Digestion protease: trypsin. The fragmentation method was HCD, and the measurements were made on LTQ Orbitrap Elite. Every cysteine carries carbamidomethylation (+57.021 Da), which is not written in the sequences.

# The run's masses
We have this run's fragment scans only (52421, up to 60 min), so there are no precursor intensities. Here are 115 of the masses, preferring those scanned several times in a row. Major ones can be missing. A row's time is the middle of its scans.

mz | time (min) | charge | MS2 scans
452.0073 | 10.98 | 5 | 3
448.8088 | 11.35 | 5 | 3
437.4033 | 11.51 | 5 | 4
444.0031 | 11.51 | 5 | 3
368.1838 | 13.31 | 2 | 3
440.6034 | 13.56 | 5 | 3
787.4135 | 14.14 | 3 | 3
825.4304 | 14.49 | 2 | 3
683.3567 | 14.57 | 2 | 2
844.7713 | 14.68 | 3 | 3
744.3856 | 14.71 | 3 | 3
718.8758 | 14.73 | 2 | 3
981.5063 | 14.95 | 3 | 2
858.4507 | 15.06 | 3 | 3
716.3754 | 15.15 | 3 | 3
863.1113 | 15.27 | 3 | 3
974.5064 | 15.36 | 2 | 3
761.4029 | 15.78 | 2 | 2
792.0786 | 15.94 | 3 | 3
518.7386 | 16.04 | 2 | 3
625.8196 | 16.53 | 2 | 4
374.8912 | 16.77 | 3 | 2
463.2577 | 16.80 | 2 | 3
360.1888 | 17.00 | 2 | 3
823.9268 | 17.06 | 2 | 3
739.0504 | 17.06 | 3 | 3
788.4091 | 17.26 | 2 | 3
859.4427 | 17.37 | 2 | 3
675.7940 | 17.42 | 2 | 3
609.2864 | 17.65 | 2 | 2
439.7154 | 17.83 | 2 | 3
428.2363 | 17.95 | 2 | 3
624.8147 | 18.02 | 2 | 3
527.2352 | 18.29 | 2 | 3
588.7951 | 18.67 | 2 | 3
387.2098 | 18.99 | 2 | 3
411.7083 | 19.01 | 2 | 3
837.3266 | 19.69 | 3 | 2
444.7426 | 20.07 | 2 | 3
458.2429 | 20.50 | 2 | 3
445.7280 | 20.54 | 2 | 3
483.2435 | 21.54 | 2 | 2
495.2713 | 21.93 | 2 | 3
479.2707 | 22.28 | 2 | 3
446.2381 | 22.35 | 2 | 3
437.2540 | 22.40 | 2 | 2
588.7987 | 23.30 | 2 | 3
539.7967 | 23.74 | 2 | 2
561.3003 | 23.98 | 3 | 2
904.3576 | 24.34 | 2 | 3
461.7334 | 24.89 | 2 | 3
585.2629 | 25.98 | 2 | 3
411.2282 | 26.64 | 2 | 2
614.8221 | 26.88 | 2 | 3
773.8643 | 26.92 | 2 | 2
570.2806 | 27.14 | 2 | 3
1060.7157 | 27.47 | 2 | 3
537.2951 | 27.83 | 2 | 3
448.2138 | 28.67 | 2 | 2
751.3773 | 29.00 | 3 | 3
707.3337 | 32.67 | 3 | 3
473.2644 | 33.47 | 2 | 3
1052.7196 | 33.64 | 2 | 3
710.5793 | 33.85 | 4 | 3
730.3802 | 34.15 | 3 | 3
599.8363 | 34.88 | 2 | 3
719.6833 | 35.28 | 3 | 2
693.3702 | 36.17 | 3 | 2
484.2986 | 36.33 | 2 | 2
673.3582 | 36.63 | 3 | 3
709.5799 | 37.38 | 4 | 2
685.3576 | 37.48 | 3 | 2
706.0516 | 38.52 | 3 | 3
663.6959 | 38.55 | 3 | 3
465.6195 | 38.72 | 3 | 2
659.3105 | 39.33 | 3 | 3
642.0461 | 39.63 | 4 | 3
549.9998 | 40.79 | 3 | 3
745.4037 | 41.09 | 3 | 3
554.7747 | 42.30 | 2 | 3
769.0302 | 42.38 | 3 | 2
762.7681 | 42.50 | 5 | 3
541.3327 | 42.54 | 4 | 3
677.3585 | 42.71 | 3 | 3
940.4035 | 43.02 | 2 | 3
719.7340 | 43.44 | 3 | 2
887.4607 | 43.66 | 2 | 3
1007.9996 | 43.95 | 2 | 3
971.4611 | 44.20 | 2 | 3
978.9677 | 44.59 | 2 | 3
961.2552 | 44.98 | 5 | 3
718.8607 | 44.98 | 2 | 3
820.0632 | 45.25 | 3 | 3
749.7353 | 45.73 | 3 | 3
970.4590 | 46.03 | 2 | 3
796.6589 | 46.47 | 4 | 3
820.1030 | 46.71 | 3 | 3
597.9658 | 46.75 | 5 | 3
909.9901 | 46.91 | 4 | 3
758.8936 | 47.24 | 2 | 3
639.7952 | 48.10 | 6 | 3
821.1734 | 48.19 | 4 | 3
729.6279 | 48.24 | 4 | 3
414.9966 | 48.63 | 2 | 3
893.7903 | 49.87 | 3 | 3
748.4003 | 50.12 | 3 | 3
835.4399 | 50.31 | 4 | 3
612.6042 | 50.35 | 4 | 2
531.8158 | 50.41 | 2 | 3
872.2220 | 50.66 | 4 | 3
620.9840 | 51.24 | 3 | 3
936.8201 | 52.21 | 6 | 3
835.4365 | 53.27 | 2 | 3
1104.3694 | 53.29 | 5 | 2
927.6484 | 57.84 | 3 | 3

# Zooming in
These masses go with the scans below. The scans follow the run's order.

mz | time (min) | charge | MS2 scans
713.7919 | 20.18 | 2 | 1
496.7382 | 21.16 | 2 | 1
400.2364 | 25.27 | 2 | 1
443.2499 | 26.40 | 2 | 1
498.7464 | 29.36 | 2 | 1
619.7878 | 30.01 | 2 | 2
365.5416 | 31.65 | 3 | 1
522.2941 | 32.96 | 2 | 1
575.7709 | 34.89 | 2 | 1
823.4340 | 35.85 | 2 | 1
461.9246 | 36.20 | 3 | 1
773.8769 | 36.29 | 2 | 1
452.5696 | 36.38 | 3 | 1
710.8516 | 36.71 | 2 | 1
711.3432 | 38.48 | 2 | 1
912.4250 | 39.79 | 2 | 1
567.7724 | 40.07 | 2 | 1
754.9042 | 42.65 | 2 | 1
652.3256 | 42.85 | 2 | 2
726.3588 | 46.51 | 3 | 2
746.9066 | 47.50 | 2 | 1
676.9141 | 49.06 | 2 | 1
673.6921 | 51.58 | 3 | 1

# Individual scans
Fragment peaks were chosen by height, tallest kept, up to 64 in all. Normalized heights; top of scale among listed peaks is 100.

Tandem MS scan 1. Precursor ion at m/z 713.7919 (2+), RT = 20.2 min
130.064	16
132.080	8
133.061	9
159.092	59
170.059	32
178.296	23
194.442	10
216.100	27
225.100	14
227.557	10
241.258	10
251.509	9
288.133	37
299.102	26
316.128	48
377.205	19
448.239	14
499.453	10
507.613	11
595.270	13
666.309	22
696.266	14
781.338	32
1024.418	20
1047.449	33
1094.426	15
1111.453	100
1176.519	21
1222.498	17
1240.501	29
Leading candidate: WESNEDAM(+15.99)ATEK
ID confidence: confident, 99%
Lower-ranked matches: none found
Matched peaks:
130.064	16	unassigned
132.080	8	unassigned
133.061	9	unassigned
159.092	59	imm W
170.059	32	unassigned
178.296	23	unassigned
194.442	10	unassigned
216.100	27	unassigned
225.100	14	unassigned
227.557	10	unassigned
241.258	10	unassigned
251.509	9	unassigned
288.133	37	a2
299.102	26	unassigned
316.128	48	b2
377.205	19	y3
448.239	14	y4
499.453	10	unassigned
507.613	11	unassigned
595.270	13	y5
666.309	22	y6
696.266	14	unassigned
781.338	32	y7
1024.418	20	y9
1047.449	33	y10-CH4SO
1094.426	15	y10-NH3
1111.453	100	y10
1176.519	21	unassigned
1222.498	17	y11-H2O
1240.501	29	y11

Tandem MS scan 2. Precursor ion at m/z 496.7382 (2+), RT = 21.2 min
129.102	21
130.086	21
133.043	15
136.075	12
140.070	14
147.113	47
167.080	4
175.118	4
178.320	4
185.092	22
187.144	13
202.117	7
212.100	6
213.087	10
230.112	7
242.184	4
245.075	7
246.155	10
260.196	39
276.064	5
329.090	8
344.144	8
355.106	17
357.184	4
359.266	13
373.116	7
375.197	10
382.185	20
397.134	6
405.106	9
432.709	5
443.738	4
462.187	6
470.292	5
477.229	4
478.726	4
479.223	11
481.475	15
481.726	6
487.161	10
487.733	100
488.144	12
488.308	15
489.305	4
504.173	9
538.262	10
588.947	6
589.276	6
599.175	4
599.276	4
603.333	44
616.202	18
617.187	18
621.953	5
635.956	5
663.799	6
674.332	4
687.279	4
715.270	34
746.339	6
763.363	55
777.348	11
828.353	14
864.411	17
Leading candidate: QTCDEVLK
ID confidence: confident, 99%
Lower-ranked matches: none found
Matched peaks:
129.102	21	y1-H2O
130.086	21	y1-NH3
133.043	15	imm C(cam)
136.075	12	unassigned
140.070	14	unassigned
147.113	47	y1
167.080	4	unassigned
175.118	4	unassigned
178.320	4	unassigned
185.092	22	unassigned
187.144	13	unassigned
202.117	7	a2
212.100	6	b2-H2O
213.087	10	b2-NH3
230.112	7	b2
242.184	4	y2-H2O
245.075	7	internal DE
246.155	10	unassigned
260.196	39	y2
276.064	5	internal CD
329.090	8	unassigned
344.144	8	internal DEV
355.106	17	unassigned
357.184	4	unassigned
359.266	13	y3
373.116	7	b3-NH3
375.197	10	unassigned
382.185	20	y6 2+
397.134	6	unassigned
405.106	9	internal CDE
432.709	5	y7 2+
443.738	4	unassigned
462.187	6	unassigned
470.292	5	y4-H2O
477.229	4	unassigned
478.726	4	unassigned
479.223	11	unassigned
481.475	15	unassigned
481.726	6	unassigned
487.161	10	b4-H2O
487.733	100	p-H2O 2+
488.144	12	b4-NH3
488.308	15	y4
489.305	4	unassigned
504.173	9	internal CDEV
538.262	10	unassigned
588.947	6	unassigned
589.276	6	unassigned
599.175	4	unassigned
599.276	4	unassigned
603.333	44	y5
616.202	18	b5-H2O
617.187	18	b5-NH3
621.953	5	unassigned
635.956	5	unassigned
663.799	6	unassigned
674.332	4	unassigned
687.279	4	unassigned
715.270	34	b6-H2O
746.339	6	y6-NH3
763.363	55	y6
777.348	11	unassigned
828.353	14	b7-H2O
864.411	17	y7

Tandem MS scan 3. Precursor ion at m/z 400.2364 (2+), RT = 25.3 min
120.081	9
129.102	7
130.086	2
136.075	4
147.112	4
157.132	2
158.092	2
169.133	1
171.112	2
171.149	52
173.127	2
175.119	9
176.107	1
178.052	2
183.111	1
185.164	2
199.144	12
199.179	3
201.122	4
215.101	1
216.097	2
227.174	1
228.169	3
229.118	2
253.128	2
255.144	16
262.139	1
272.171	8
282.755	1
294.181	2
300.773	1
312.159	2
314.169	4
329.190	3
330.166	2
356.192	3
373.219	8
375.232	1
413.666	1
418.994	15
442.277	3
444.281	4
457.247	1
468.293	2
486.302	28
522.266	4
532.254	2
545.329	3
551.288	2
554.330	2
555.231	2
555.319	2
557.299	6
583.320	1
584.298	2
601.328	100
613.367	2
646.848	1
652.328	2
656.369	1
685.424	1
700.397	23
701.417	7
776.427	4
Leading candidate: VVDLTPR
ID confidence: confident, 99%
Lower-ranked matches: none found
Matched peaks:
120.081	9	unassigned
129.102	7	unassigned
130.086	2	unassigned
136.075	4	unassigned
147.112	4	unassigned
157.132	2	unassigned
158.092	2	y1-NH3
169.133	1	unassigned
171.112	2	unassigned
171.149	52	a2
173.127	2	unassigned
175.119	9	y1
176.107	1	unassigned
178.052	2	unassigned
183.111	1	unassigned
185.164	2	unassigned
199.144	12	b2
199.179	3	unassigned
201.122	4	internal DL-CO
215.101	1	internal VD
216.097	2	unassigned
227.174	1	unassigned
228.169	3	unassigned
229.118	2	internal DL
253.128	2	unassigned
255.144	16	y2-NH3
262.139	1	unassigned
272.171	8	y2
282.755	1	unassigned
294.181	2	unassigned
300.773	1	unassigned
312.159	2	unassigned
314.169	4	b3
329.190	3	unassigned
330.166	2	internal DLT
356.192	3	y3-NH3
373.219	8	y3
375.232	1	unassigned
413.666	1	unassigned
418.994	15	unassigned
442.277	3	unassigned
444.281	4	unassigned
457.247	1	unassigned
468.293	2	y4-H2O
486.302	28	y4
522.266	4	unassigned
532.254	2	unassigned
545.329	3	unassigned
551.288	2	unassigned
554.330	2	unassigned
555.231	2	unassigned
555.319	2	unassigned
557.299	6	unassigned
583.320	1	y5-H2O
584.298	2	y5-NH3
601.328	100	y5
613.367	2	unassigned
646.848	1	unassigned
652.328	2	unassigned
656.369	1	unassigned
685.424	1	unassigned
700.397	23	y6
701.417	7	unassigned
776.427	4	unassigned

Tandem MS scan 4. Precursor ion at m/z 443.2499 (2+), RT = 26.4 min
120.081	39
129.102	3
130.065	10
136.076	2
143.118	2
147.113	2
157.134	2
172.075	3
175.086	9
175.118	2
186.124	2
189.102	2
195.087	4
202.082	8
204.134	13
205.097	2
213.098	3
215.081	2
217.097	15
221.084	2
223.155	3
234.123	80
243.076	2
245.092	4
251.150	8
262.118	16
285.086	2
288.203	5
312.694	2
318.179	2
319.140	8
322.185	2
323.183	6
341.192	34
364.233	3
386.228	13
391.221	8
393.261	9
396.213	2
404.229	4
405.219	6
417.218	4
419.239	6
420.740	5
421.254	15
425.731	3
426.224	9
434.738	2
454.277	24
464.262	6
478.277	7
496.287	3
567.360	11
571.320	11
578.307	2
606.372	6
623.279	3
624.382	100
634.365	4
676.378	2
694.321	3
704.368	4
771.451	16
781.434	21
Leading candidate: NFGILHGK
ID confidence: confident, 99%
Lower-ranked matches: none found
Matched peaks:
120.081	39	imm F
129.102	3	y1-H2O
130.065	10	unassigned
136.076	2	unassigned
143.118	2	unassigned
147.113	2	y1
157.134	2	unassigned
172.075	3	unassigned
175.086	9	unassigned
175.118	2	unassigned
186.124	2	y2-H2O
189.102	2	unassigned
195.087	4	internal HG
202.082	8	unassigned
204.134	13	y2
205.097	2	internal FG
213.098	3	unassigned
215.081	2	unassigned
217.097	15	unassigned
221.084	2	unassigned
223.155	3	internal LH-CO
234.123	80	a2
243.076	2	unassigned
245.092	4	b2-NH3
251.150	8	internal LH
262.118	16	b2
285.086	2	unassigned
288.203	5	unassigned
312.694	2	y6 2+
318.179	2	internal FGI
319.140	8	b3
322.185	2	unassigned
323.183	6	y3-H2O
341.192	34	y3
364.233	3	internal ILH
386.228	13	y7 2+
391.221	8	unassigned
393.261	9	unassigned
396.213	2	unassigned
404.229	4	unassigned
405.219	6	unassigned
417.218	4	unassigned
419.239	6	unassigned
420.740	5	unassigned
421.254	15	internal GILH
425.731	3	unassigned
426.224	9	unassigned
434.738	2	p-NH3 2+
454.277	24	y4
464.262	6	unassigned
478.277	7	unassigned
496.287	3	unassigned
567.360	11	y5
571.320	11	unassigned
578.307	2	unassigned
606.372	6	unassigned
623.279	3	unassigned
624.382	100	y6
634.365	4	unassigned
676.378	2	unassigned
694.321	3	unassigned
704.368	4	unassigned
771.451	16	y7
781.434	21	unassigned

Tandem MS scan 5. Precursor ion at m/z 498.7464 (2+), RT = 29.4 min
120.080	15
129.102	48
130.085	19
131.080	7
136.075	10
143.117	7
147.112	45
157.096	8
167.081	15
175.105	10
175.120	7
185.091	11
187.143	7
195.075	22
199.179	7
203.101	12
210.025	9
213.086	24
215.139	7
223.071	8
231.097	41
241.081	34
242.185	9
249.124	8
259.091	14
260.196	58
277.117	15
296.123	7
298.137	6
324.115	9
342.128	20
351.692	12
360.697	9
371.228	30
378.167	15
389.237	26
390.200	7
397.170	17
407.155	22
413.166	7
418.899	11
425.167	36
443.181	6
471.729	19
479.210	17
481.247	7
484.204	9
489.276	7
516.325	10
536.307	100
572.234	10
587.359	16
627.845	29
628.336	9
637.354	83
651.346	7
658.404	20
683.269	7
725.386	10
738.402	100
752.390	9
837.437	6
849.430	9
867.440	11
Leading candidate: EETTFEIK
ID confidence: confident, 99%
Lower-ranked matches: none found
Matched peaks:
120.080	15	imm F
129.102	48	y1-H2O
130.085	19	y1-NH3
131.080	7	unassigned
136.075	10	unassigned
143.117	7	unassigned
147.112	45	y1
157.096	8	unassigned
167.081	15	unassigned
175.105	10	internal TT-CO
175.120	7	unassigned
185.091	11	internal TT-H2O
187.143	7	unassigned
195.075	22	unassigned
199.179	7	unassigned
203.101	12	internal TT
210.025	9	unassigned
213.086	24	unassigned
215.139	7	unassigned
223.071	8	unassigned
231.097	41	a2
241.081	34	b2-H2O
242.185	9	y2-H2O
249.124	8	internal TF
259.091	14	b2
260.196	58	y2
277.117	15	internal FE
296.123	7	unassigned
298.137	6	unassigned
324.115	9	unassigned
342.128	20	b3-H2O
351.692	12	unassigned
360.697	9	y6-H2O 2+
371.228	30	y3-H2O
378.167	15	internal TFE
389.237	26	y3
390.200	7	internal FEI
397.170	17	unassigned
407.155	22	unassigned
413.166	7	unassigned
418.899	11	unassigned
425.167	36	unassigned
443.181	6	b4-H2O
471.729	19	unassigned
479.210	17	internal ETTF
481.247	7	unassigned
484.204	9	unassigned
489.276	7	unassigned
516.325	10	unassigned
536.307	100	y4
572.234	10	unassigned
587.359	16	unassigned
627.845	29	unassigned
628.336	9	unassigned
637.354	83	y5
651.346	7	unassigned
658.404	20	unassigned
683.269	7	unassigned
725.386	10	unassigned
738.402	100	y6
752.390	9	unassigned
837.437	6	unassigned
849.430	9	y7-H2O
867.440	11	y7

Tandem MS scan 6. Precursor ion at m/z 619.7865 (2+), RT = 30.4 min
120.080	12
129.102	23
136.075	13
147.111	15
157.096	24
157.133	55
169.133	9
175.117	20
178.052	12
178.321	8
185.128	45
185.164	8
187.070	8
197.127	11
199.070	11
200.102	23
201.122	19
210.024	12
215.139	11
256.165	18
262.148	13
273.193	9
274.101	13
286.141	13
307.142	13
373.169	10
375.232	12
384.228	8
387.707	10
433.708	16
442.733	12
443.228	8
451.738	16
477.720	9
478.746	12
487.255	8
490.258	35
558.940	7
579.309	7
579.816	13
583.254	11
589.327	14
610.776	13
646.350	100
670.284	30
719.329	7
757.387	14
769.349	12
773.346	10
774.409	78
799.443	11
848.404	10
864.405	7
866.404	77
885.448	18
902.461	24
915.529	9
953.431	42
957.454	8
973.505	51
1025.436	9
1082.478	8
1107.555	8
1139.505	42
Leading candidate: VGESPVSFECK
ID confidence: confident, 99%
Lower-ranked matches: none found
Matched peaks:
120.080	12	imm F
129.102	23	a2
136.075	13	unassigned
147.111	15	y1
157.096	24	b2
157.133	55	unassigned
169.133	9	unassigned
175.117	20	unassigned
178.052	12	unassigned
178.321	8	unassigned
185.128	45	unassigned
185.164	8	unassigned
187.070	8	unassigned
197.127	11	unassigned
199.070	11	unassigned
200.102	23	unassigned
201.122	19	unassigned
210.024	12	unassigned
215.139	11	unassigned
256.165	18	unassigned
262.148	13	unassigned
273.193	9	unassigned
274.101	13	internal GES
286.141	13	b3
307.142	13	y2
373.169	10	b4
375.232	12	unassigned
384.228	8	unassigned
387.707	10	unassigned
433.708	16	y7 2+
442.733	12	unassigned
443.228	8	unassigned
451.738	16	unassigned
477.720	9	unassigned
478.746	12	unassigned
487.255	8	unassigned
490.258	35	unassigned
558.940	7	unassigned
579.309	7	unassigned
579.816	13	unassigned
583.254	11	y4
589.327	14	unassigned
610.776	13	p-H2O 2+
646.350	100	unassigned
670.284	30	y5
719.329	7	unassigned
757.387	14	unassigned
769.349	12	y6
773.346	10	unassigned
774.409	78	unassigned
799.443	11	unassigned
848.404	10	y7-H2O
864.405	7	unassigned
866.404	77	y7
885.448	18	unassigned
902.461	24	unassigned
915.529	9	unassigned
953.431	42	y8
957.454	8	unassigned
973.505	51	unassigned
1025.436	9	unassigned
1082.478	8	y9
1107.555	8	unassigned
1139.505	42	y10

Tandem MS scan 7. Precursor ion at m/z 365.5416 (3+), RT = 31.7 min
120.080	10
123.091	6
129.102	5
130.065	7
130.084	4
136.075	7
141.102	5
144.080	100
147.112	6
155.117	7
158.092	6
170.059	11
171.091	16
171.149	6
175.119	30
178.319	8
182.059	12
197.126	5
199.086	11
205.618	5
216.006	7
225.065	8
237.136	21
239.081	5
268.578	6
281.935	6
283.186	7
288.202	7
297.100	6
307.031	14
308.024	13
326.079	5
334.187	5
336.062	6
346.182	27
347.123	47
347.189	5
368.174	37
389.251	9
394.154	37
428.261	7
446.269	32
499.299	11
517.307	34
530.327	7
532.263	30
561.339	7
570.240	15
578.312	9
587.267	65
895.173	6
Leading candidate: VHMPLAGTLR
ID confidence: confident, 99%
Lower-ranked matches: none found
Matched peaks:
120.080	10	unassigned
123.091	6	unassigned
129.102	5	unassigned
130.065	7	unassigned
130.084	4	unassigned
136.075	7	unassigned
141.102	5	unassigned
144.080	100	unassigned
147.112	6	unassigned
155.117	7	unassigned
158.092	6	y1-NH3
170.059	11	unassigned
171.091	16	unassigned
171.149	6	unassigned
175.119	30	y1
178.319	8	unassigned
182.059	12	unassigned
197.126	5	unassigned
199.086	11	unassigned
205.618	5	unassigned
216.006	7	unassigned
225.065	8	unassigned
237.136	21	b2
239.081	5	unassigned
268.578	6	unassigned
281.935	6	unassigned
283.186	7	unassigned
288.202	7	y2
297.100	6	unassigned
307.031	14	unassigned
308.024	13	unassigned
326.079	5	unassigned
334.187	5	unassigned
336.062	6	unassigned
346.182	27	unassigned
347.123	47	unassigned
347.189	5	unassigned
368.174	37	b3
389.251	9	y3
394.154	37	unassigned
428.261	7	y4-H2O
446.269	32	y4
499.299	11	y5-H2O
517.307	34	y5
530.327	7	unassigned
532.263	30	unassigned
561.339	7	unassigned
570.240	15	unassigned
578.312	9	b5
587.267	65	unassigned
895.173	6	unassigned

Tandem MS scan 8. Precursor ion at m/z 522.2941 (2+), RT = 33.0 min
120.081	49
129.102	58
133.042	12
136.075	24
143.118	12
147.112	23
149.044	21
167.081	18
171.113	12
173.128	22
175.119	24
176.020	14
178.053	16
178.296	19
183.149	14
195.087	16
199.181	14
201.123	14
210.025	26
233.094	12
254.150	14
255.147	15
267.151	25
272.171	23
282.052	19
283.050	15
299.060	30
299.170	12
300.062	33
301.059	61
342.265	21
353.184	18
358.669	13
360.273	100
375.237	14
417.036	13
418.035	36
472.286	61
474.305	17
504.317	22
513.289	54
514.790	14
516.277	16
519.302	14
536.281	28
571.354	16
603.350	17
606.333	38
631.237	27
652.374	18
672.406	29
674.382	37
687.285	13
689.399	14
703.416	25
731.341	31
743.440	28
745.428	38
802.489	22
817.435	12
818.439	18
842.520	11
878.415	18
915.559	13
Leading candidate: QGLAAEVSLR
ID confidence: confident, 99%
Lower-ranked matches: none found
Matched peaks:
120.081	49	unassigned
129.102	58	unassigned
133.042	12	unassigned
136.075	24	unassigned
143.118	12	unassigned
147.112	23	unassigned
149.044	21	unassigned
167.081	18	unassigned
171.113	12	unassigned
173.128	22	unassigned
175.119	24	y1
176.020	14	unassigned
178.053	16	unassigned
178.296	19	unassigned
183.149	14	unassigned
195.087	16	unassigned
199.181	14	unassigned
201.123	14	unassigned
210.025	26	unassigned
233.094	12	unassigned
254.150	14	unassigned
255.147	15	unassigned
267.151	25	unassigned
272.171	23	unassigned
282.052	19	unassigned
283.050	15	unassigned
299.060	30	unassigned
299.170	12	b3
300.062	33	unassigned
301.059	61	unassigned
342.265	21	unassigned
353.184	18	b4-NH3
358.669	13	unassigned
360.273	100	unassigned
375.237	14	y3
417.036	13	unassigned
418.035	36	unassigned
472.286	61	unassigned
474.305	17	y4
504.317	22	unassigned
513.289	54	p-H2O 2+
514.790	14	unassigned
516.277	16	unassigned
519.302	14	unassigned
536.281	28	unassigned
571.354	16	unassigned
603.350	17	y5
606.333	38	unassigned
631.237	27	unassigned
652.374	18	unassigned
672.406	29	unassigned
674.382	37	y6
687.285	13	unassigned
689.399	14	unassigned
703.416	25	unassigned
731.341	31	unassigned
743.440	28	unassigned
745.428	38	y7
802.489	22	unassigned
817.435	12	unassigned
818.439	18	unassigned
842.520	11	unassigned
878.415	18	unassigned
915.559	13	unassigned

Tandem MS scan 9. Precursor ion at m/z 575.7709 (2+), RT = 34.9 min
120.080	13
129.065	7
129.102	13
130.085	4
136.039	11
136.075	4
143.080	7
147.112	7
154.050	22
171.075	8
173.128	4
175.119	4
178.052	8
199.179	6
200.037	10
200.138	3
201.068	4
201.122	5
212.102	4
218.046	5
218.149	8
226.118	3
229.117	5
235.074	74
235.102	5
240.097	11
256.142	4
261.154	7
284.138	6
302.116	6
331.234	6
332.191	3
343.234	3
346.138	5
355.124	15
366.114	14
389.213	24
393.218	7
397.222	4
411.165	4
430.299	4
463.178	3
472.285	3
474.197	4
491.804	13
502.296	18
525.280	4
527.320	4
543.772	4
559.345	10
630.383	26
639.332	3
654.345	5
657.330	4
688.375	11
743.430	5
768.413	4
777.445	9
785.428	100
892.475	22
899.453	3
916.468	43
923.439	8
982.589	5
Leading candidate: SM(+15.99)MPWIGANK
ID confidence: confident, 99%
Lower-ranked matches: none found
Matched peaks:
120.080	13	unassigned
129.065	7	internal GA
129.102	13	y1-H2O
130.085	4	y1-NH3
136.039	11	unassigned
136.075	4	unassigned
143.080	7	unassigned
147.112	7	y1
154.050	22	unassigned
171.075	8	b2-CH4SO
173.128	4	unassigned
175.119	4	unassigned
178.052	8	unassigned
199.179	6	unassigned
200.037	10	unassigned
200.138	3	unassigned
201.068	4	unassigned
201.122	5	unassigned
212.102	4	unassigned
218.046	5	unassigned
218.149	8	unassigned
226.118	3	unassigned
229.117	5	unassigned
235.074	74	b2
235.102	5	unassigned
240.097	11	unassigned
256.142	4	internal PW-CO
261.154	7	y2
284.138	6	internal PW
302.116	6	b3-CH4SO
331.234	6	unassigned
332.191	3	y3
343.234	3	unassigned
346.138	5	unassigned
355.124	15	unassigned
366.114	14	b3
389.213	24	y4
393.218	7	y7 2+
397.222	4	internal PWI
411.165	4	unassigned
430.299	4	unassigned
463.178	3	unassigned
472.285	3	unassigned
474.197	4	unassigned
491.804	13	unassigned
502.296	18	y5
525.280	4	internal PWIGA
527.320	4	unassigned
543.772	4	p-CH4SO 2+
559.345	10	unassigned
630.383	26	unassigned
639.332	3	unassigned
654.345	5	unassigned
657.330	4	unassigned
688.375	11	y6
743.430	5	unassigned
768.413	4	unassigned
777.445	9	unassigned
785.428	100	y7
892.475	22	unassigned
899.453	3	unassigned
916.468	43	y8
923.439	8	unassigned
982.589	5	unassigned

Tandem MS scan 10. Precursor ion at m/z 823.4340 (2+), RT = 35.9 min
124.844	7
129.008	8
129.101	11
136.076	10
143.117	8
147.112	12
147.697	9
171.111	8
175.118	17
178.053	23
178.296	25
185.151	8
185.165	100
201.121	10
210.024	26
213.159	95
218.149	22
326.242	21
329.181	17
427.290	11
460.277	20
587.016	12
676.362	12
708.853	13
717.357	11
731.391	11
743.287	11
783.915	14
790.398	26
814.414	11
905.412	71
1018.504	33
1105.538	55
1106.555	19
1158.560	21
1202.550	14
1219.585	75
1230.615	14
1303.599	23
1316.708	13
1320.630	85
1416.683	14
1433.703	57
Leading candidate: VIITNSIDNSELEAK
ID confidence: confident, 99%
Lower-ranked matches: none found
Matched peaks:
124.844	7	unassigned
129.008	8	unassigned
129.101	11	y1-H2O
136.076	10	unassigned
143.117	8	unassigned
147.112	12	y1
147.697	9	unassigned
171.111	8	unassigned
175.118	17	unassigned
178.053	23	unassigned
178.296	25	unassigned
185.151	8	unassigned
185.165	100	a2
201.121	10	y2-NH3
210.024	26	unassigned
213.159	95	b2
218.149	22	y2
326.242	21	b3
329.181	17	y3-H2O
427.290	11	b4
460.277	20	y4
587.016	12	unassigned
676.362	12	y6
708.853	13	y13-NH3 2+
717.357	11	y13 2+
731.391	11	unassigned
743.287	11	unassigned
783.915	14	unassigned
790.398	26	y7
814.414	11	unassigned
905.412	71	y8
1018.504	33	y9
1105.538	55	y10
1106.555	19	unassigned
1158.560	21	unassigned
1202.550	14	y11-NH3
1219.585	75	y11
1230.615	14	unassigned
1303.599	23	y12-NH3
1316.708	13	unassigned
1320.630	85	y12
1416.683	14	y13-NH3
1433.703	57	y13

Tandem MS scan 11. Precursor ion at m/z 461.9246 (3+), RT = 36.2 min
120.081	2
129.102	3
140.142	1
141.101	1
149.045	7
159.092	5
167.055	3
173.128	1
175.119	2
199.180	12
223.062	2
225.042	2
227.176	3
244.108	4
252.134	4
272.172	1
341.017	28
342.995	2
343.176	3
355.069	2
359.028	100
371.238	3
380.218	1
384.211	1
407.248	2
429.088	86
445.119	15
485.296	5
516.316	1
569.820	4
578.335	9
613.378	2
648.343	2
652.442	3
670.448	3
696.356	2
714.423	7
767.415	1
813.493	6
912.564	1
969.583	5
Leading candidate: TESPRVPSIELR
ID confidence: possible, 40%
Lower-ranked matches: none of these [possible, 60%]
Matched peaks:
120.081	2	unassigned
129.102	3	unassigned
140.142	1	unassigned
141.101	1	unassigned
149.045	7	unassigned
159.092	5	unassigned
167.055	3	unassigned
173.128	1	unassigned
175.119	2	y1
199.180	12	unassigned
223.062	2	unassigned
225.042	2	unassigned
227.176	3	unassigned
244.108	4	unassigned
252.134	4	unassigned
272.172	1	unassigned
341.017	28	unassigned
342.995	2	unassigned
343.176	3	unassigned
355.069	2	unassigned
359.028	100	unassigned
371.238	3	unassigned
380.218	1	unassigned
384.211	1	b7 2+
407.248	2	y7 2+
429.088	86	unassigned
445.119	15	unassigned
485.296	5	y8 2+
516.316	1	unassigned
569.820	4	unassigned
578.335	9	unassigned
613.378	2	unassigned
648.343	2	unassigned
652.442	3	unassigned
670.448	3	unassigned
696.356	2	unassigned
714.423	7	y6
767.415	1	b7
813.493	6	y7
912.564	1	unassigned
969.583	5	y8

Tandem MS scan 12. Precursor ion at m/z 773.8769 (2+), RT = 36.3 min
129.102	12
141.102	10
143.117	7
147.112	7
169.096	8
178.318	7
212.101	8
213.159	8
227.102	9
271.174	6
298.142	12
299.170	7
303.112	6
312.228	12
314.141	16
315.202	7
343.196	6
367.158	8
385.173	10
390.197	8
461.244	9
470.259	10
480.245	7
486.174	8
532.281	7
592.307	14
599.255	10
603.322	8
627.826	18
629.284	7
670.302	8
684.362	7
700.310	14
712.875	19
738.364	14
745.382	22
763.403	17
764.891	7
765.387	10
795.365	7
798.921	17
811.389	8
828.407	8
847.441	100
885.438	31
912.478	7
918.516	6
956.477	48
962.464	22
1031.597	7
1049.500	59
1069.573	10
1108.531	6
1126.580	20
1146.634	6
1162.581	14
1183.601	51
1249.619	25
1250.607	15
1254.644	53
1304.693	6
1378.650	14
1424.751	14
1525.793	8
Leading candidate: APESLSDPFAASAQR
ID confidence: confident, 99%
Lower-ranked matches: none found
Matched peaks:
129.102	12	unassigned
141.102	10	a2
143.117	7	unassigned
147.112	7	unassigned
169.096	8	b2
178.318	7	unassigned
212.101	8	unassigned
213.159	8	unassigned
227.102	9	unassigned
271.174	6	unassigned
298.142	12	b3
299.170	7	unassigned
303.112	6	unassigned
312.228	12	unassigned
314.141	16	unassigned
315.202	7	unassigned
343.196	6	unassigned
367.158	8	b4-H2O
385.173	10	b4
390.197	8	unassigned
461.244	9	y4
470.259	10	unassigned
480.245	7	b5-H2O
486.174	8	unassigned
532.281	7	y5
592.307	14	unassigned
599.255	10	unassigned
603.322	8	y6
627.826	18	unassigned
629.284	7	unassigned
670.302	8	unassigned
684.362	7	unassigned
700.310	14	b7
712.875	19	unassigned
738.364	14	y14 2+
745.382	22	unassigned
763.403	17	unassigned
764.891	7	unassigned
765.387	10	unassigned
795.365	7	unassigned
798.921	17	unassigned
811.389	8	unassigned
828.407	8	unassigned
847.441	100	y8
885.438	31	unassigned
912.478	7	unassigned
918.516	6	unassigned
956.477	48	unassigned
962.464	22	y9
1031.597	7	unassigned
1049.500	59	y10
1069.573	10	unassigned
1108.531	6	unassigned
1126.580	20	unassigned
1146.634	6	unassigned
1162.581	14	y11
1183.601	51	unassigned
1249.619	25	y12
1250.607	15	unassigned
1254.644	53	unassigned
1304.693	6	unassigned
1378.650	14	y13
1424.751	14	unassigned
1525.793	8	unassigned

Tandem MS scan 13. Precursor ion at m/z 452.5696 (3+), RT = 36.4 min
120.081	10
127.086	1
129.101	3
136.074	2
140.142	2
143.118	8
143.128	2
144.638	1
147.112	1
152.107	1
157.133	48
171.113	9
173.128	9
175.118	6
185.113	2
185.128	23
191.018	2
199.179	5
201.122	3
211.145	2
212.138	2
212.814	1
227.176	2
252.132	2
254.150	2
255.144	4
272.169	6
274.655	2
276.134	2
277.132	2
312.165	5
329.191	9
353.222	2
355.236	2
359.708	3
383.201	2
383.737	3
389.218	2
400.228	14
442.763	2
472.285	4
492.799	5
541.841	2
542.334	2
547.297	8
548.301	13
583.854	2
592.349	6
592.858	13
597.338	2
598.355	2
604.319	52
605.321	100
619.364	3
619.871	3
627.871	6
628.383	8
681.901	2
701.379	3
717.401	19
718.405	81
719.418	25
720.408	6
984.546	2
Leading candidate: no confident match
Several fragments fit a peptide of similar m/z: ALIGFAGPR, 2+, precursor 451.26. Ions: y1 175.118, b2 185.128, y2 272.169, y3 329.191, b4 355.236, y4 400.228, y5 547.297, y6 604.319, y7 717.401

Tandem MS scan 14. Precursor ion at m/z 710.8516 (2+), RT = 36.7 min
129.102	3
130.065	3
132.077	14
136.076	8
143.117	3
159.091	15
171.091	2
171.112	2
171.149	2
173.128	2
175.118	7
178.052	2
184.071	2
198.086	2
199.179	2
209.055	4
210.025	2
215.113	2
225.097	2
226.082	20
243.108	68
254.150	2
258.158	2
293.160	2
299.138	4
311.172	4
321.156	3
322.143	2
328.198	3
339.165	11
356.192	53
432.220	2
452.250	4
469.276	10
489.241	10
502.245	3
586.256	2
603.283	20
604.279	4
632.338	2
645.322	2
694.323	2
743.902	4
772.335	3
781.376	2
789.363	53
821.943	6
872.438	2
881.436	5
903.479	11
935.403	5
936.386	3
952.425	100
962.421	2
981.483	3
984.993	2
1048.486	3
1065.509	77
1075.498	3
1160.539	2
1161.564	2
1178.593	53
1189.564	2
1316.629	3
Leading candidate: NQLLYWNGQER
ID confidence: confident, 99%
Lower-ranked matches: none found
Matched peaks:
129.102	3	unassigned
130.065	3	unassigned
132.077	14	unassigned
136.076	8	imm Y
143.117	3	unassigned
159.091	15	imm W
171.091	2	unassigned
171.112	2	unassigned
171.149	2	unassigned
173.128	2	unassigned
175.118	7	y1
178.052	2	unassigned
184.071	2	unassigned
198.086	2	unassigned
199.179	2	unassigned
209.055	4	unassigned
210.025	2	unassigned
215.113	2	a2
225.097	2	b2-H2O
226.082	20	b2-NH3
243.108	68	b2
254.150	2	unassigned
258.158	2	unassigned
293.160	2	unassigned
299.138	4	unassigned
311.172	4	unassigned
321.156	3	unassigned
322.143	2	unassigned
328.198	3	a3
339.165	11	b3-NH3
356.192	53	b3
432.220	2	y3
452.250	4	b4-NH3
469.276	10	b4
489.241	10	y4
502.245	3	unassigned
586.256	2	y5-NH3
603.283	20	y5
604.279	4	unassigned
632.338	2	b5
645.322	2	y10-NH3 2+
694.323	2	unassigned
743.902	4	unassigned
772.335	3	y6-NH3
781.376	2	unassigned
789.363	53	y6
821.943	6	unassigned
872.438	2	unassigned
881.436	5	unassigned
903.479	11	unassigned
935.403	5	y7-NH3
936.386	3	unassigned
952.425	100	y7
962.421	2	unassigned
981.483	3	unassigned
984.993	2	unassigned
1048.486	3	y8-NH3
1065.509	77	y8
1075.498	3	unassigned
1160.539	2	unassigned
1161.564	2	y9-NH3
1178.593	53	y9
1189.564	2	unassigned
1316.629	3	unassigned

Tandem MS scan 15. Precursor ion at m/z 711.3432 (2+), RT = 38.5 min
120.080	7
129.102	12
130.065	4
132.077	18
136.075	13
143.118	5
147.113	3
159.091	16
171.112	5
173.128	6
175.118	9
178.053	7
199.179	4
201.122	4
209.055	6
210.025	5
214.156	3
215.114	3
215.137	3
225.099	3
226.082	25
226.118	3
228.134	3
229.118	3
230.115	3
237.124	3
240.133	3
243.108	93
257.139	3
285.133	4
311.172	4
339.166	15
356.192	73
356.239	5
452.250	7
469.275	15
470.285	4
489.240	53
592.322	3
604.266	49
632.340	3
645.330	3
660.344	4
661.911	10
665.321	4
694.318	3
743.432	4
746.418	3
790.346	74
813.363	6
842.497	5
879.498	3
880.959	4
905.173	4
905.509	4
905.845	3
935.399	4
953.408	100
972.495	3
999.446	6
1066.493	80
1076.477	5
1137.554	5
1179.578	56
Against scan 14, the neutral mass is about 0.98 Da heavier. Recurring here: that scan's b2, b3, b4, b5, y1 and y4. Moved by the same mass: scan 14's y5 to 604.266, y6 to 790.346, y7 to 953.408, y8 to 1066.493, y9 to 1179.578.
Leading candidate: NQLLYWN(+0.98)GQER
ID confidence: confident, 99%
Lower-ranked matches: none found
Matched peaks:
120.080	7	unassigned
129.102	12	unassigned
130.065	4	unassigned
132.077	18	unassigned
136.075	13	imm Y
143.118	5	unassigned
147.113	3	unassigned
159.091	16	imm W
171.112	5	unassigned
173.128	6	unassigned
175.118	9	y1
178.053	7	unassigned
199.179	4	unassigned
201.122	4	unassigned
209.055	6	unassigned
210.025	5	unassigned
214.156	3	unassigned
215.114	3	a2
215.137	3	unassigned
225.099	3	b2-H2O
226.082	25	b2-NH3
226.118	3	unassigned
228.134	3	unassigned
229.118	3	unassigned
230.115	3	unassigned
237.124	3	unassigned
240.133	3	unassigned
243.108	93	b2
257.139	3	unassigned
285.133	4	unassigned
311.172	4	unassigned
339.166	15	b3-NH3
356.192	73	b3
356.239	5	unassigned
452.250	7	b4-NH3
469.275	15	b4
470.285	4	unassigned
489.240	53	y4
592.322	3	unassigned
604.266	49	y5
632.340	3	b5
645.330	3	unassigned
660.344	4	unassigned
661.911	10	unassigned
665.321	4	unassigned
694.318	3	unassigned
743.432	4	unassigned
746.418	3	unassigned
790.346	74	y6
813.363	6	unassigned
842.497	5	unassigned
879.498	3	unassigned
880.959	4	unassigned
905.173	4	unassigned
905.509	4	unassigned
905.845	3	unassigned
935.399	4	y7-H2O
953.408	100	y7
972.495	3	unassigned
999.446	6	unassigned
1066.493	80	y8
1076.477	5	unassigned
1137.554	5	unassigned
1179.578	56	y9

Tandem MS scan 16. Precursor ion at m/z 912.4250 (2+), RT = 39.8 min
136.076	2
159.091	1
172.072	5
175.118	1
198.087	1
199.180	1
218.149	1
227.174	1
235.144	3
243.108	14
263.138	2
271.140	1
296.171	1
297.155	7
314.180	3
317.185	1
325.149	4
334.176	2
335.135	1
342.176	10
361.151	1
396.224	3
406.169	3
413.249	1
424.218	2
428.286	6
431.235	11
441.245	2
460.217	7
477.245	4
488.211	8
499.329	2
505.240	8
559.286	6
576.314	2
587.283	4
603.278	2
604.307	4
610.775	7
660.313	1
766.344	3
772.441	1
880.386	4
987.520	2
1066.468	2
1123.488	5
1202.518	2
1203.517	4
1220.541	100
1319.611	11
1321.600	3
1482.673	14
Leading candidate: GNAVYVPGWNYGDAGQR
ID confidence: confident, 99%
Lower-ranked matches: none found
Matched peaks:
136.076	2	imm Y
159.091	1	imm W
172.072	5	b2
175.118	1	y1
198.087	1	unassigned
199.180	1	unassigned
218.149	1	unassigned
227.174	1	unassigned
235.144	3	internal VY-CO
243.108	14	b3
263.138	2	internal VY
271.140	1	unassigned
296.171	1	unassigned
297.155	7	unassigned
314.180	3	a4
317.185	1	unassigned
325.149	4	b4-NH3
334.176	2	internal AVY
335.135	1	internal NYG
342.176	10	b4
361.151	1	unassigned
396.224	3	unassigned
406.169	3	unassigned
413.249	1	unassigned
424.218	2	unassigned
428.286	6	unassigned
431.235	11	y4
441.245	2	unassigned
460.217	7	unassigned
477.245	4	a5
488.211	8	b5-NH3
499.329	2	unassigned
505.240	8	b5
559.286	6	unassigned
576.314	2	a6
587.283	4	b6-NH3
603.278	2	y6
604.307	4	b6
610.775	7	y11 2+
660.313	1	y12 2+
766.344	3	y7
772.441	1	unassigned
880.386	4	y8
987.520	2	unassigned
1066.468	2	y9
1123.488	5	y10
1202.518	2	unassigned
1203.517	4	y11-NH3
1220.541	100	y11
1319.611	11	y12
1321.600	3	unassigned
1482.673	14	y13

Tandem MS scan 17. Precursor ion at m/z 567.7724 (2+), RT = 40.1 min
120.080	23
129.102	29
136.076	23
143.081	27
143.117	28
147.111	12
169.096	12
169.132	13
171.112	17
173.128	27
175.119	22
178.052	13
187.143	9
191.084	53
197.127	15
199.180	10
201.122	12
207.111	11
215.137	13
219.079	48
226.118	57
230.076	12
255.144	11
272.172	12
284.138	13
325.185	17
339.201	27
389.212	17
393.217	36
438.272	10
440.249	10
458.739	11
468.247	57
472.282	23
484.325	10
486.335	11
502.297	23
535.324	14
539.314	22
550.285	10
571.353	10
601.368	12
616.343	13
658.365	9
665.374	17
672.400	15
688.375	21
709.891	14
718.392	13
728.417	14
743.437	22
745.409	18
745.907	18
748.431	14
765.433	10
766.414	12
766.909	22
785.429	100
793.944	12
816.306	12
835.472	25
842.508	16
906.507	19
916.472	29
Relative to scan 9, the neutral mass is about 16.00 Da lighter. Shared peaks include scan 9's y1, y4, y5, y6, y7, y7 2+ and y8. Shifted by that mass: that scan's b2 to 219.079.
Leading candidate: SMMPWIGANK
ID confidence: confident, 99%
Lower-ranked matches: none found
Matched peaks:
120.080	23	unassigned
129.102	29	y1-H2O
136.076	23	unassigned
143.081	27	unassigned
143.117	28	unassigned
147.111	12	y1
169.096	12	unassigned
169.132	13	unassigned
171.112	17	unassigned
173.128	27	unassigned
175.119	22	unassigned
178.052	13	unassigned
187.143	9	unassigned
191.084	53	a2
197.127	15	unassigned
199.180	10	unassigned
201.122	12	unassigned
207.111	11	unassigned
215.137	13	unassigned
219.079	48	b2
226.118	57	unassigned
230.076	12	unassigned
255.144	11	unassigned
272.172	12	unassigned
284.138	13	unassigned
325.185	17	unassigned
339.201	27	unassigned
389.212	17	y4
393.217	36	y7 2+
438.272	10	unassigned
440.249	10	unassigned
458.739	11	y8 2+
468.247	57	unassigned
472.282	23	unassigned
484.325	10	unassigned
486.335	11	unassigned
502.297	23	y5
535.324	14	unassigned
539.314	22	unassigned
550.285	10	unassigned
571.353	10	unassigned
601.368	12	unassigned
616.343	13	unassigned
658.365	9	unassigned
665.374	17	unassigned
672.400	15	unassigned
688.375	21	y6
709.891	14	unassigned
718.392	13	unassigned
728.417	14	unassigned
743.437	22	unassigned
745.409	18	unassigned
745.907	18	unassigned
748.431	14	unassigned
765.433	10	unassigned
766.414	12	unassigned
766.909	22	unassigned
785.429	100	y7
793.944	12	unassigned
816.306	12	unassigned
835.472	25	unassigned
842.508	16	unassigned
906.507	19	unassigned
916.472	29	y8

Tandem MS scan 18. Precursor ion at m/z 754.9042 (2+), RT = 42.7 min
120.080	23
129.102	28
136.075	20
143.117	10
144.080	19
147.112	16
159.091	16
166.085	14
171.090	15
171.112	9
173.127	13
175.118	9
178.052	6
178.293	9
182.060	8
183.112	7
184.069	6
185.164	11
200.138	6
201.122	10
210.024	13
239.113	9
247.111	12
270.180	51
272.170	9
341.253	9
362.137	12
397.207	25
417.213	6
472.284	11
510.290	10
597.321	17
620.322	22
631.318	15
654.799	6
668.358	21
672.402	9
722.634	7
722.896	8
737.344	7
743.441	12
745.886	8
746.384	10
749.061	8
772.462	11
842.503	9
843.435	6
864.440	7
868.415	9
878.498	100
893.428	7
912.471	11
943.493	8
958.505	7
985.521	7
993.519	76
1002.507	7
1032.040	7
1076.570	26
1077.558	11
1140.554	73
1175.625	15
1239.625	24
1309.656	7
Leading candidate: VGIVM(+15.99)DPIASISYK
ID confidence: confident, 99%
Lower-ranked matches: none found
Matched peaks:
120.080	23	unassigned
129.102	28	a2
136.075	20	imm Y
143.117	10	internal GI-CO
144.080	19	unassigned
147.112	16	y1
159.091	16	unassigned
166.085	14	unassigned
171.090	15	unassigned
171.112	9	internal GI
173.127	13	internal SI-CO
175.118	9	unassigned
178.052	6	unassigned
178.293	9	unassigned
182.060	8	unassigned
183.112	7	internal SI-H2O
184.069	6	unassigned
185.164	11	unassigned
200.138	6	unassigned
201.122	10	internal SI
210.024	13	unassigned
239.113	9	unassigned
247.111	12	internal VM(+15.99)
270.180	51	b3
272.170	9	unassigned
341.253	9	unassigned
362.137	12	internal VM(+15.99)D
397.207	25	y3
417.213	6	internal GIVM(+15.99)
472.284	11	unassigned
510.290	10	y4
597.321	17	y5
620.322	22	unassigned
631.318	15	unassigned
654.799	6	unassigned
668.358	21	y6
672.402	9	unassigned
722.634	7	unassigned
722.896	8	unassigned
737.344	7	unassigned
743.441	12	unassigned
745.886	8	unassigned
746.384	10	p-NH3 2+
749.061	8	unassigned
772.462	11	unassigned
842.503	9	unassigned
843.435	6	unassigned
864.440	7	unassigned
868.415	9	unassigned
878.498	100	y8
893.428	7	unassigned
912.471	11	unassigned
943.493	8	unassigned
958.505	7	unassigned
985.521	7	unassigned
993.519	76	y9
1002.507	7	unassigned
1032.040	7	unassigned
1076.570	26	unassigned
1077.558	11	unassigned
1140.554	73	y10
1175.625	15	y11-CH4SO
1239.625	24	y11
1309.656	7	unassigned

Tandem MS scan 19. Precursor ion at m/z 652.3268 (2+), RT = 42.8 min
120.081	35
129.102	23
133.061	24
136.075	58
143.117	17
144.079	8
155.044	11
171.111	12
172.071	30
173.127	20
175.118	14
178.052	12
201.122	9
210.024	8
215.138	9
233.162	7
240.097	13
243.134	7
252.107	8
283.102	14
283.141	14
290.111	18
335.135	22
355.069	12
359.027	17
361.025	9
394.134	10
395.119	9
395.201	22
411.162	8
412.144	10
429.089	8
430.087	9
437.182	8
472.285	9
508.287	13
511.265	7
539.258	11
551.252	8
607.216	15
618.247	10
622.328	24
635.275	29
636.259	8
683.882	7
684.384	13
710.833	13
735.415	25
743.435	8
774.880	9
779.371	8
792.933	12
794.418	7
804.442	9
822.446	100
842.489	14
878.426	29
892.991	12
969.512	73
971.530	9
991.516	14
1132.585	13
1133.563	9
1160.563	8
Leading candidate: GNYFSLNIGYR
ID confidence: probable, 90%
Lower-ranked matches: none found
Matched peaks:
120.081	35	imm F
129.102	23	unassigned
133.061	24	unassigned
136.075	58	imm Y
143.117	17	internal IG-CO
144.079	8	unassigned
155.044	11	b2-NH3
171.111	12	internal IG
172.071	30	b2
173.127	20	internal SL-CO
175.118	14	y1
178.052	12	unassigned
201.122	9	internal SL
210.024	8	unassigned
215.138	9	unassigned
233.162	7	unassigned
240.097	13	unassigned
243.134	7	unassigned
252.107	8	unassigned
283.102	14	unassigned
283.141	14	unassigned
290.111	18	unassigned
335.135	22	b3
355.069	12	unassigned
359.027	17	unassigned
361.025	9	unassigned
394.134	10	unassigned
395.119	9	unassigned
395.201	22	y3
411.162	8	unassigned
412.144	10	unassigned
429.089	8	unassigned
430.087	9	unassigned
437.182	8	unassigned
472.285	9	unassigned
508.287	13	y4
511.265	7	unassigned
539.258	11	unassigned
551.252	8	unassigned
607.216	15	unassigned
618.247	10	unassigned
622.328	24	y5
635.275	29	unassigned
636.259	8	unassigned
683.882	7	unassigned
684.384	13	unassigned
710.833	13	unassigned
735.415	25	y6
743.435	8	unassigned
774.880	9	unassigned
779.371	8	unassigned
792.933	12	unassigned
794.418	7	unassigned
804.442	9	y7-H2O
822.446	100	y7
842.489	14	unassigned
878.426	29	unassigned
892.991	12	unassigned
969.512	73	y8
971.530	9	unassigned
991.516	14	unassigned
1132.585	13	y9
1133.563	9	unassigned
1160.563	8	unassigned

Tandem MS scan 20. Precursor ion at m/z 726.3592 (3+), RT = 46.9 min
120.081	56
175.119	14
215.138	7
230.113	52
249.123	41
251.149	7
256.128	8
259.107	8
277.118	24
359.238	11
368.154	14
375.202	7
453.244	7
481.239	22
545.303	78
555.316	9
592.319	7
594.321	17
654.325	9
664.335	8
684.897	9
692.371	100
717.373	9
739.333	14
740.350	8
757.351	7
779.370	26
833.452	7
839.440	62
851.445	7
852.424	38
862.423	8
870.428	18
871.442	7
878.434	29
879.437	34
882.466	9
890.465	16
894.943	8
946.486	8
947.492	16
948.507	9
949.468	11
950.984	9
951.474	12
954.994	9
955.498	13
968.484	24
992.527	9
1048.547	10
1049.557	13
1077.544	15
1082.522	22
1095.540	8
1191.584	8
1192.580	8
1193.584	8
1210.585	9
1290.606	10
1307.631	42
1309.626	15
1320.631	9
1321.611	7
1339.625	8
Leading candidate: EFITEHLPQNEFFGEALR
ID confidence: confident, 99%
Lower-ranked matches: none found
Matched peaks:
120.081	56	imm F
175.119	14	y1
215.138	7	internal IT
230.113	52	unassigned
249.123	41	a2
251.149	7	internal HL
256.128	8	unassigned
259.107	8	b2-H2O
277.118	24	b2
359.238	11	y3
368.154	14	internal TEH
375.202	7	unassigned
453.244	7	internal LPQN
481.239	22	internal ITEH
545.303	78	y5
555.316	9	unassigned
592.319	7	unassigned
594.321	17	unassigned
654.325	9	y11 2+
664.335	8	unassigned
684.897	9	unassigned
692.371	100	y6
717.373	9	unassigned
739.333	14	b6-H2O
740.350	8	unassigned
757.351	7	b6
779.370	26	unassigned
833.452	7	unassigned
839.440	62	y7
851.445	7	unassigned
852.424	38	b7-H2O
862.423	8	unassigned
870.428	18	b7
871.442	7	unassigned
878.434	29	unassigned
879.437	34	unassigned
882.466	9	unassigned
890.465	16	unassigned
894.943	8	unassigned
946.486	8	unassigned
947.492	16	unassigned
948.507	9	unassigned
949.468	11	b8-H2O
950.984	9	y16 2+
951.474	12	unassigned
954.994	9	unassigned
955.498	13	unassigned
968.484	24	y8
992.527	9	unassigned
1048.547	10	unassigned
1049.557	13	unassigned
1077.544	15	b9-H2O
1082.522	22	y9
1095.540	8	b9
1191.584	8	b10-H2O
1192.580	8	b10-H2O 13C
1193.584	8	b10-H2O 13C2
1210.585	9	y10
1290.606	10	y11-NH3
1307.631	42	y11
1309.626	15	unassigned
1320.631	9	b11-H2O
1321.611	7	b11-NH3
1339.625	8	unassigned

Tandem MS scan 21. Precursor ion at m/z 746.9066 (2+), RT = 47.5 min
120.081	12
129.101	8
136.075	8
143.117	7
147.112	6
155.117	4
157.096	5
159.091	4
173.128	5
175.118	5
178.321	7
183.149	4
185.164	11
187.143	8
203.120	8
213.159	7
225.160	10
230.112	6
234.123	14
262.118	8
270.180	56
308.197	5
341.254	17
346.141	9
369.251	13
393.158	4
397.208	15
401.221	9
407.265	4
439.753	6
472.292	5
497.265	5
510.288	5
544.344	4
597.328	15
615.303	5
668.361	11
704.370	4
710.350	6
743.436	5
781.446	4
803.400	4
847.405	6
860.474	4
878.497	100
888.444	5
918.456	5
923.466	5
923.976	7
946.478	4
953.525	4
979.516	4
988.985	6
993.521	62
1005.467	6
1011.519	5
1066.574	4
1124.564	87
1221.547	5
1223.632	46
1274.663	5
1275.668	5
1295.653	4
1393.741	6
Compared with scan 18, this peptide measures about 16.00 Da lighter. Shared peaks include that scan's b3, y1, y3, y4, y5, y6, y8 and y9. Moved by the same mass: that scan's y10 to 1124.564, y11 to 1223.632.
Leading candidate: VGIVMDPIASISYK
ID confidence: confident, 99%
Lower-ranked matches: none found
Matched peaks:
120.081	12	unassigned
129.101	8	a2
136.075	8	imm Y
143.117	7	unassigned
147.112	6	y1
155.117	4	unassigned
157.096	5	b2
159.091	4	unassigned
173.128	5	unassigned
175.118	5	unassigned
178.321	7	unassigned
183.149	4	unassigned
185.164	11	internal IV-CO
187.143	8	unassigned
203.120	8	unassigned
213.159	7	internal IV
225.160	10	unassigned
230.112	6	unassigned
234.123	14	unassigned
262.118	8	unassigned
270.180	56	b3
308.197	5	unassigned
341.254	17	a4
346.141	9	internal VMD
369.251	13	b4
393.158	4	unassigned
397.208	15	y3
401.221	9	internal GIVM
407.265	4	unassigned
439.753	6	y8 2+
472.292	5	unassigned
497.265	5	y9 2+
510.288	5	y4
544.344	4	unassigned
597.328	15	y5
615.303	5	unassigned
668.361	11	y6
704.370	4	unassigned
710.350	6	unassigned
743.436	5	unassigned
781.446	4	y7
803.400	4	unassigned
847.405	6	unassigned
860.474	4	unassigned
878.497	100	y8
888.444	5	unassigned
918.456	5	unassigned
923.466	5	unassigned
923.976	7	unassigned
946.478	4	unassigned
953.525	4	unassigned
979.516	4	unassigned
988.985	6	unassigned
993.521	62	y9
1005.467	6	unassigned
1011.519	5	unassigned
1066.574	4	unassigned
1124.564	87	y10
1221.547	5	unassigned
1223.632	46	y11
1274.663	5	unassigned
1275.668	5	unassigned
1295.653	4	unassigned
1393.741	6	y13

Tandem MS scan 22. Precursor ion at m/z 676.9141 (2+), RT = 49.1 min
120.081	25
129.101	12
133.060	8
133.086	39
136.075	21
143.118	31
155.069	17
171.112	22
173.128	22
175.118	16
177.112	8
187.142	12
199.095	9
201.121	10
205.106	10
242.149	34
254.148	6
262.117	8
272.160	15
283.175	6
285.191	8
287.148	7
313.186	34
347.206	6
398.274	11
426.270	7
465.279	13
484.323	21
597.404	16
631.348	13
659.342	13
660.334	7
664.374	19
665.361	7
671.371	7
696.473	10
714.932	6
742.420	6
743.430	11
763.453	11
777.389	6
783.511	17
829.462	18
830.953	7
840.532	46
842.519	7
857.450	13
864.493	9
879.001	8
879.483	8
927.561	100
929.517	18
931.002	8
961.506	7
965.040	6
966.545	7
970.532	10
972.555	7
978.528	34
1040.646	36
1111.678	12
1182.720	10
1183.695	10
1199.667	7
Leading candidate: IQAITGKRGRPR
ID confidence: possible, 45%
Lower-ranked matches: none of these [possible, 55%]
Matched peaks:
120.081	25	unassigned
129.101	12	unassigned
133.060	8	unassigned
133.086	39	unassigned
136.075	21	unassigned
143.118	31	unassigned
155.069	17	unassigned
171.112	22	unassigned
173.128	22	unassigned
175.118	16	y1
177.112	8	unassigned
187.142	12	unassigned
199.095	9	unassigned
201.121	10	unassigned
205.106	10	unassigned
242.149	34	b2
254.148	6	internal ITG-H2O
262.117	8	unassigned
272.160	15	internal ITG
283.175	6	unassigned
285.191	8	a3
287.148	7	unassigned
313.186	34	b3
347.206	6	unassigned
398.274	11	a4
426.270	7	b4
465.279	13	unassigned
484.323	21	unassigned
597.404	16	unassigned
631.348	13	unassigned
659.342	13	unassigned
660.334	7	unassigned
664.374	19	unassigned
665.361	7	unassigned
671.371	7	unassigned
696.473	10	unassigned
714.932	6	unassigned
742.420	6	unassigned
743.430	11	unassigned
763.453	11	unassigned
777.389	6	unassigned
783.511	17	unassigned
829.462	18	unassigned
830.953	7	unassigned
840.532	46	unassigned
842.519	7	unassigned
857.450	13	unassigned
864.493	9	unassigned
879.001	8	unassigned
879.483	8	unassigned
927.561	100	y8
929.517	18	unassigned
931.002	8	unassigned
961.506	7	unassigned
965.040	6	unassigned
966.545	7	unassigned
970.532	10	unassigned
972.555	7	unassigned
978.528	34	unassigned
1040.646	36	y9
1111.678	12	y10
1182.720	10	unassigned
1183.695	10	unassigned
1199.667	7	unassigned

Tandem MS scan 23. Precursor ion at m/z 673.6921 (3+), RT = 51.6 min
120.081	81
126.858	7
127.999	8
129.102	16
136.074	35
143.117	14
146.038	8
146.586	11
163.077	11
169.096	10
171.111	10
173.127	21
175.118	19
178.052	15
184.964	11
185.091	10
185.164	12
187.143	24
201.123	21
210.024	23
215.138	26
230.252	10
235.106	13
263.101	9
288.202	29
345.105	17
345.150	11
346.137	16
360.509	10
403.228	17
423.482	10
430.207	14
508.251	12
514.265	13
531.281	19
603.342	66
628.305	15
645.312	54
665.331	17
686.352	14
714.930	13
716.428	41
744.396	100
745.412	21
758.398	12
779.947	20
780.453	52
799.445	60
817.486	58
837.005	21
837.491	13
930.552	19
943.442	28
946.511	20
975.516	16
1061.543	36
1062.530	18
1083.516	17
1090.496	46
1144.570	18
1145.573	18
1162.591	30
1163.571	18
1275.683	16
Leading candidate: DGFRPIIFDTIVNQDIR
ID confidence: confident, 99%
Lower-ranked matches: none found
Matched peaks:
120.081	81	imm F
126.858	7	unassigned
127.999	8	unassigned
129.102	16	unassigned
136.074	35	unassigned
143.117	14	unassigned
146.038	8	unassigned
146.586	11	unassigned
163.077	11	unassigned
169.096	10	unassigned
171.111	10	unassigned
173.127	21	unassigned
175.118	19	y1
178.052	15	unassigned
184.964	11	unassigned
185.091	10	unassigned
185.164	12	unassigned
187.143	24	unassigned
201.123	21	unassigned
210.024	23	unassigned
215.138	26	unassigned
230.252	10	unassigned
235.106	13	unassigned
263.101	9	unassigned
288.202	29	y2
345.105	17	unassigned
345.150	11	unassigned
346.137	16	unassigned
360.509	10	unassigned
403.228	17	y3
423.482	10	unassigned
430.207	14	unassigned
508.251	12	unassigned
514.265	13	y4-NH3
531.281	19	y4
603.342	66	unassigned
628.305	15	y5-NH3
645.312	54	unassigned
665.331	17	unassigned
686.352	14	b6
714.930	13	unassigned
716.428	41	unassigned
744.396	100	y6
745.412	21	unassigned
758.398	12	unassigned
779.947	20	unassigned
780.453	52	unassigned
799.445	60	b7
817.486	58	unassigned
837.005	21	unassigned
837.491	13	unassigned
930.552	19	unassigned
943.442	28	unassigned
946.511	20	b8
975.516	16	unassigned
1061.543	36	b9
1062.530	18	unassigned
1083.516	17	unassigned
1090.496	46	unassigned
1144.570	18	b10-H2O
1145.573	18	b10-NH3
1162.591	30	b10
1163.571	18	unassigned
1275.683	16	b11

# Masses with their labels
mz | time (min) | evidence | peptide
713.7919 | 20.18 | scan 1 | WESNEDAM(+15.99)ATEK
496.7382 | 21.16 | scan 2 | QTCDEVLK
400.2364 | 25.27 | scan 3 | VVDLTPR
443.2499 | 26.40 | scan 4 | NFGILHGK
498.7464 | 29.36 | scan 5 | EETTFEIK
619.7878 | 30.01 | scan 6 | VGESPVSFECK
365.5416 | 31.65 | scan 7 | VHMPLAGTLR
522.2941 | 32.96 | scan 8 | QGLAAEVSLR
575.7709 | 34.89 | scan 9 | SM(+15.99)MPWIGANK
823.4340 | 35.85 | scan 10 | VIITNSIDNSELEAK
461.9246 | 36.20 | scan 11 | TESPRVPSIELR (only a guess)
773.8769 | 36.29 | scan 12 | APESLSDPFAASAQR
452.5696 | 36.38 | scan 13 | unknown
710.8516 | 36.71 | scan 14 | NQLLYWNGQER
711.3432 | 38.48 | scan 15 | NQLLYWN(+0.98)GQER
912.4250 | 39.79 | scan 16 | GNAVYVPGWNYGDAGQR
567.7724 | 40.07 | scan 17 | SMMPWIGANK
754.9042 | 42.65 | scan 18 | VGIVM(+15.99)DPIASISYK
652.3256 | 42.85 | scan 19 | GNYFSLNIGYR
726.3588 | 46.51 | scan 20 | EFITEHLPQNEFFGEALR
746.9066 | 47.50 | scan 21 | VGIVMDPIASISYK
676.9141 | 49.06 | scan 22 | IQAITGKRGRPR (only a guess)
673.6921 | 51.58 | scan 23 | DGFRPIIFDTIVNQDIR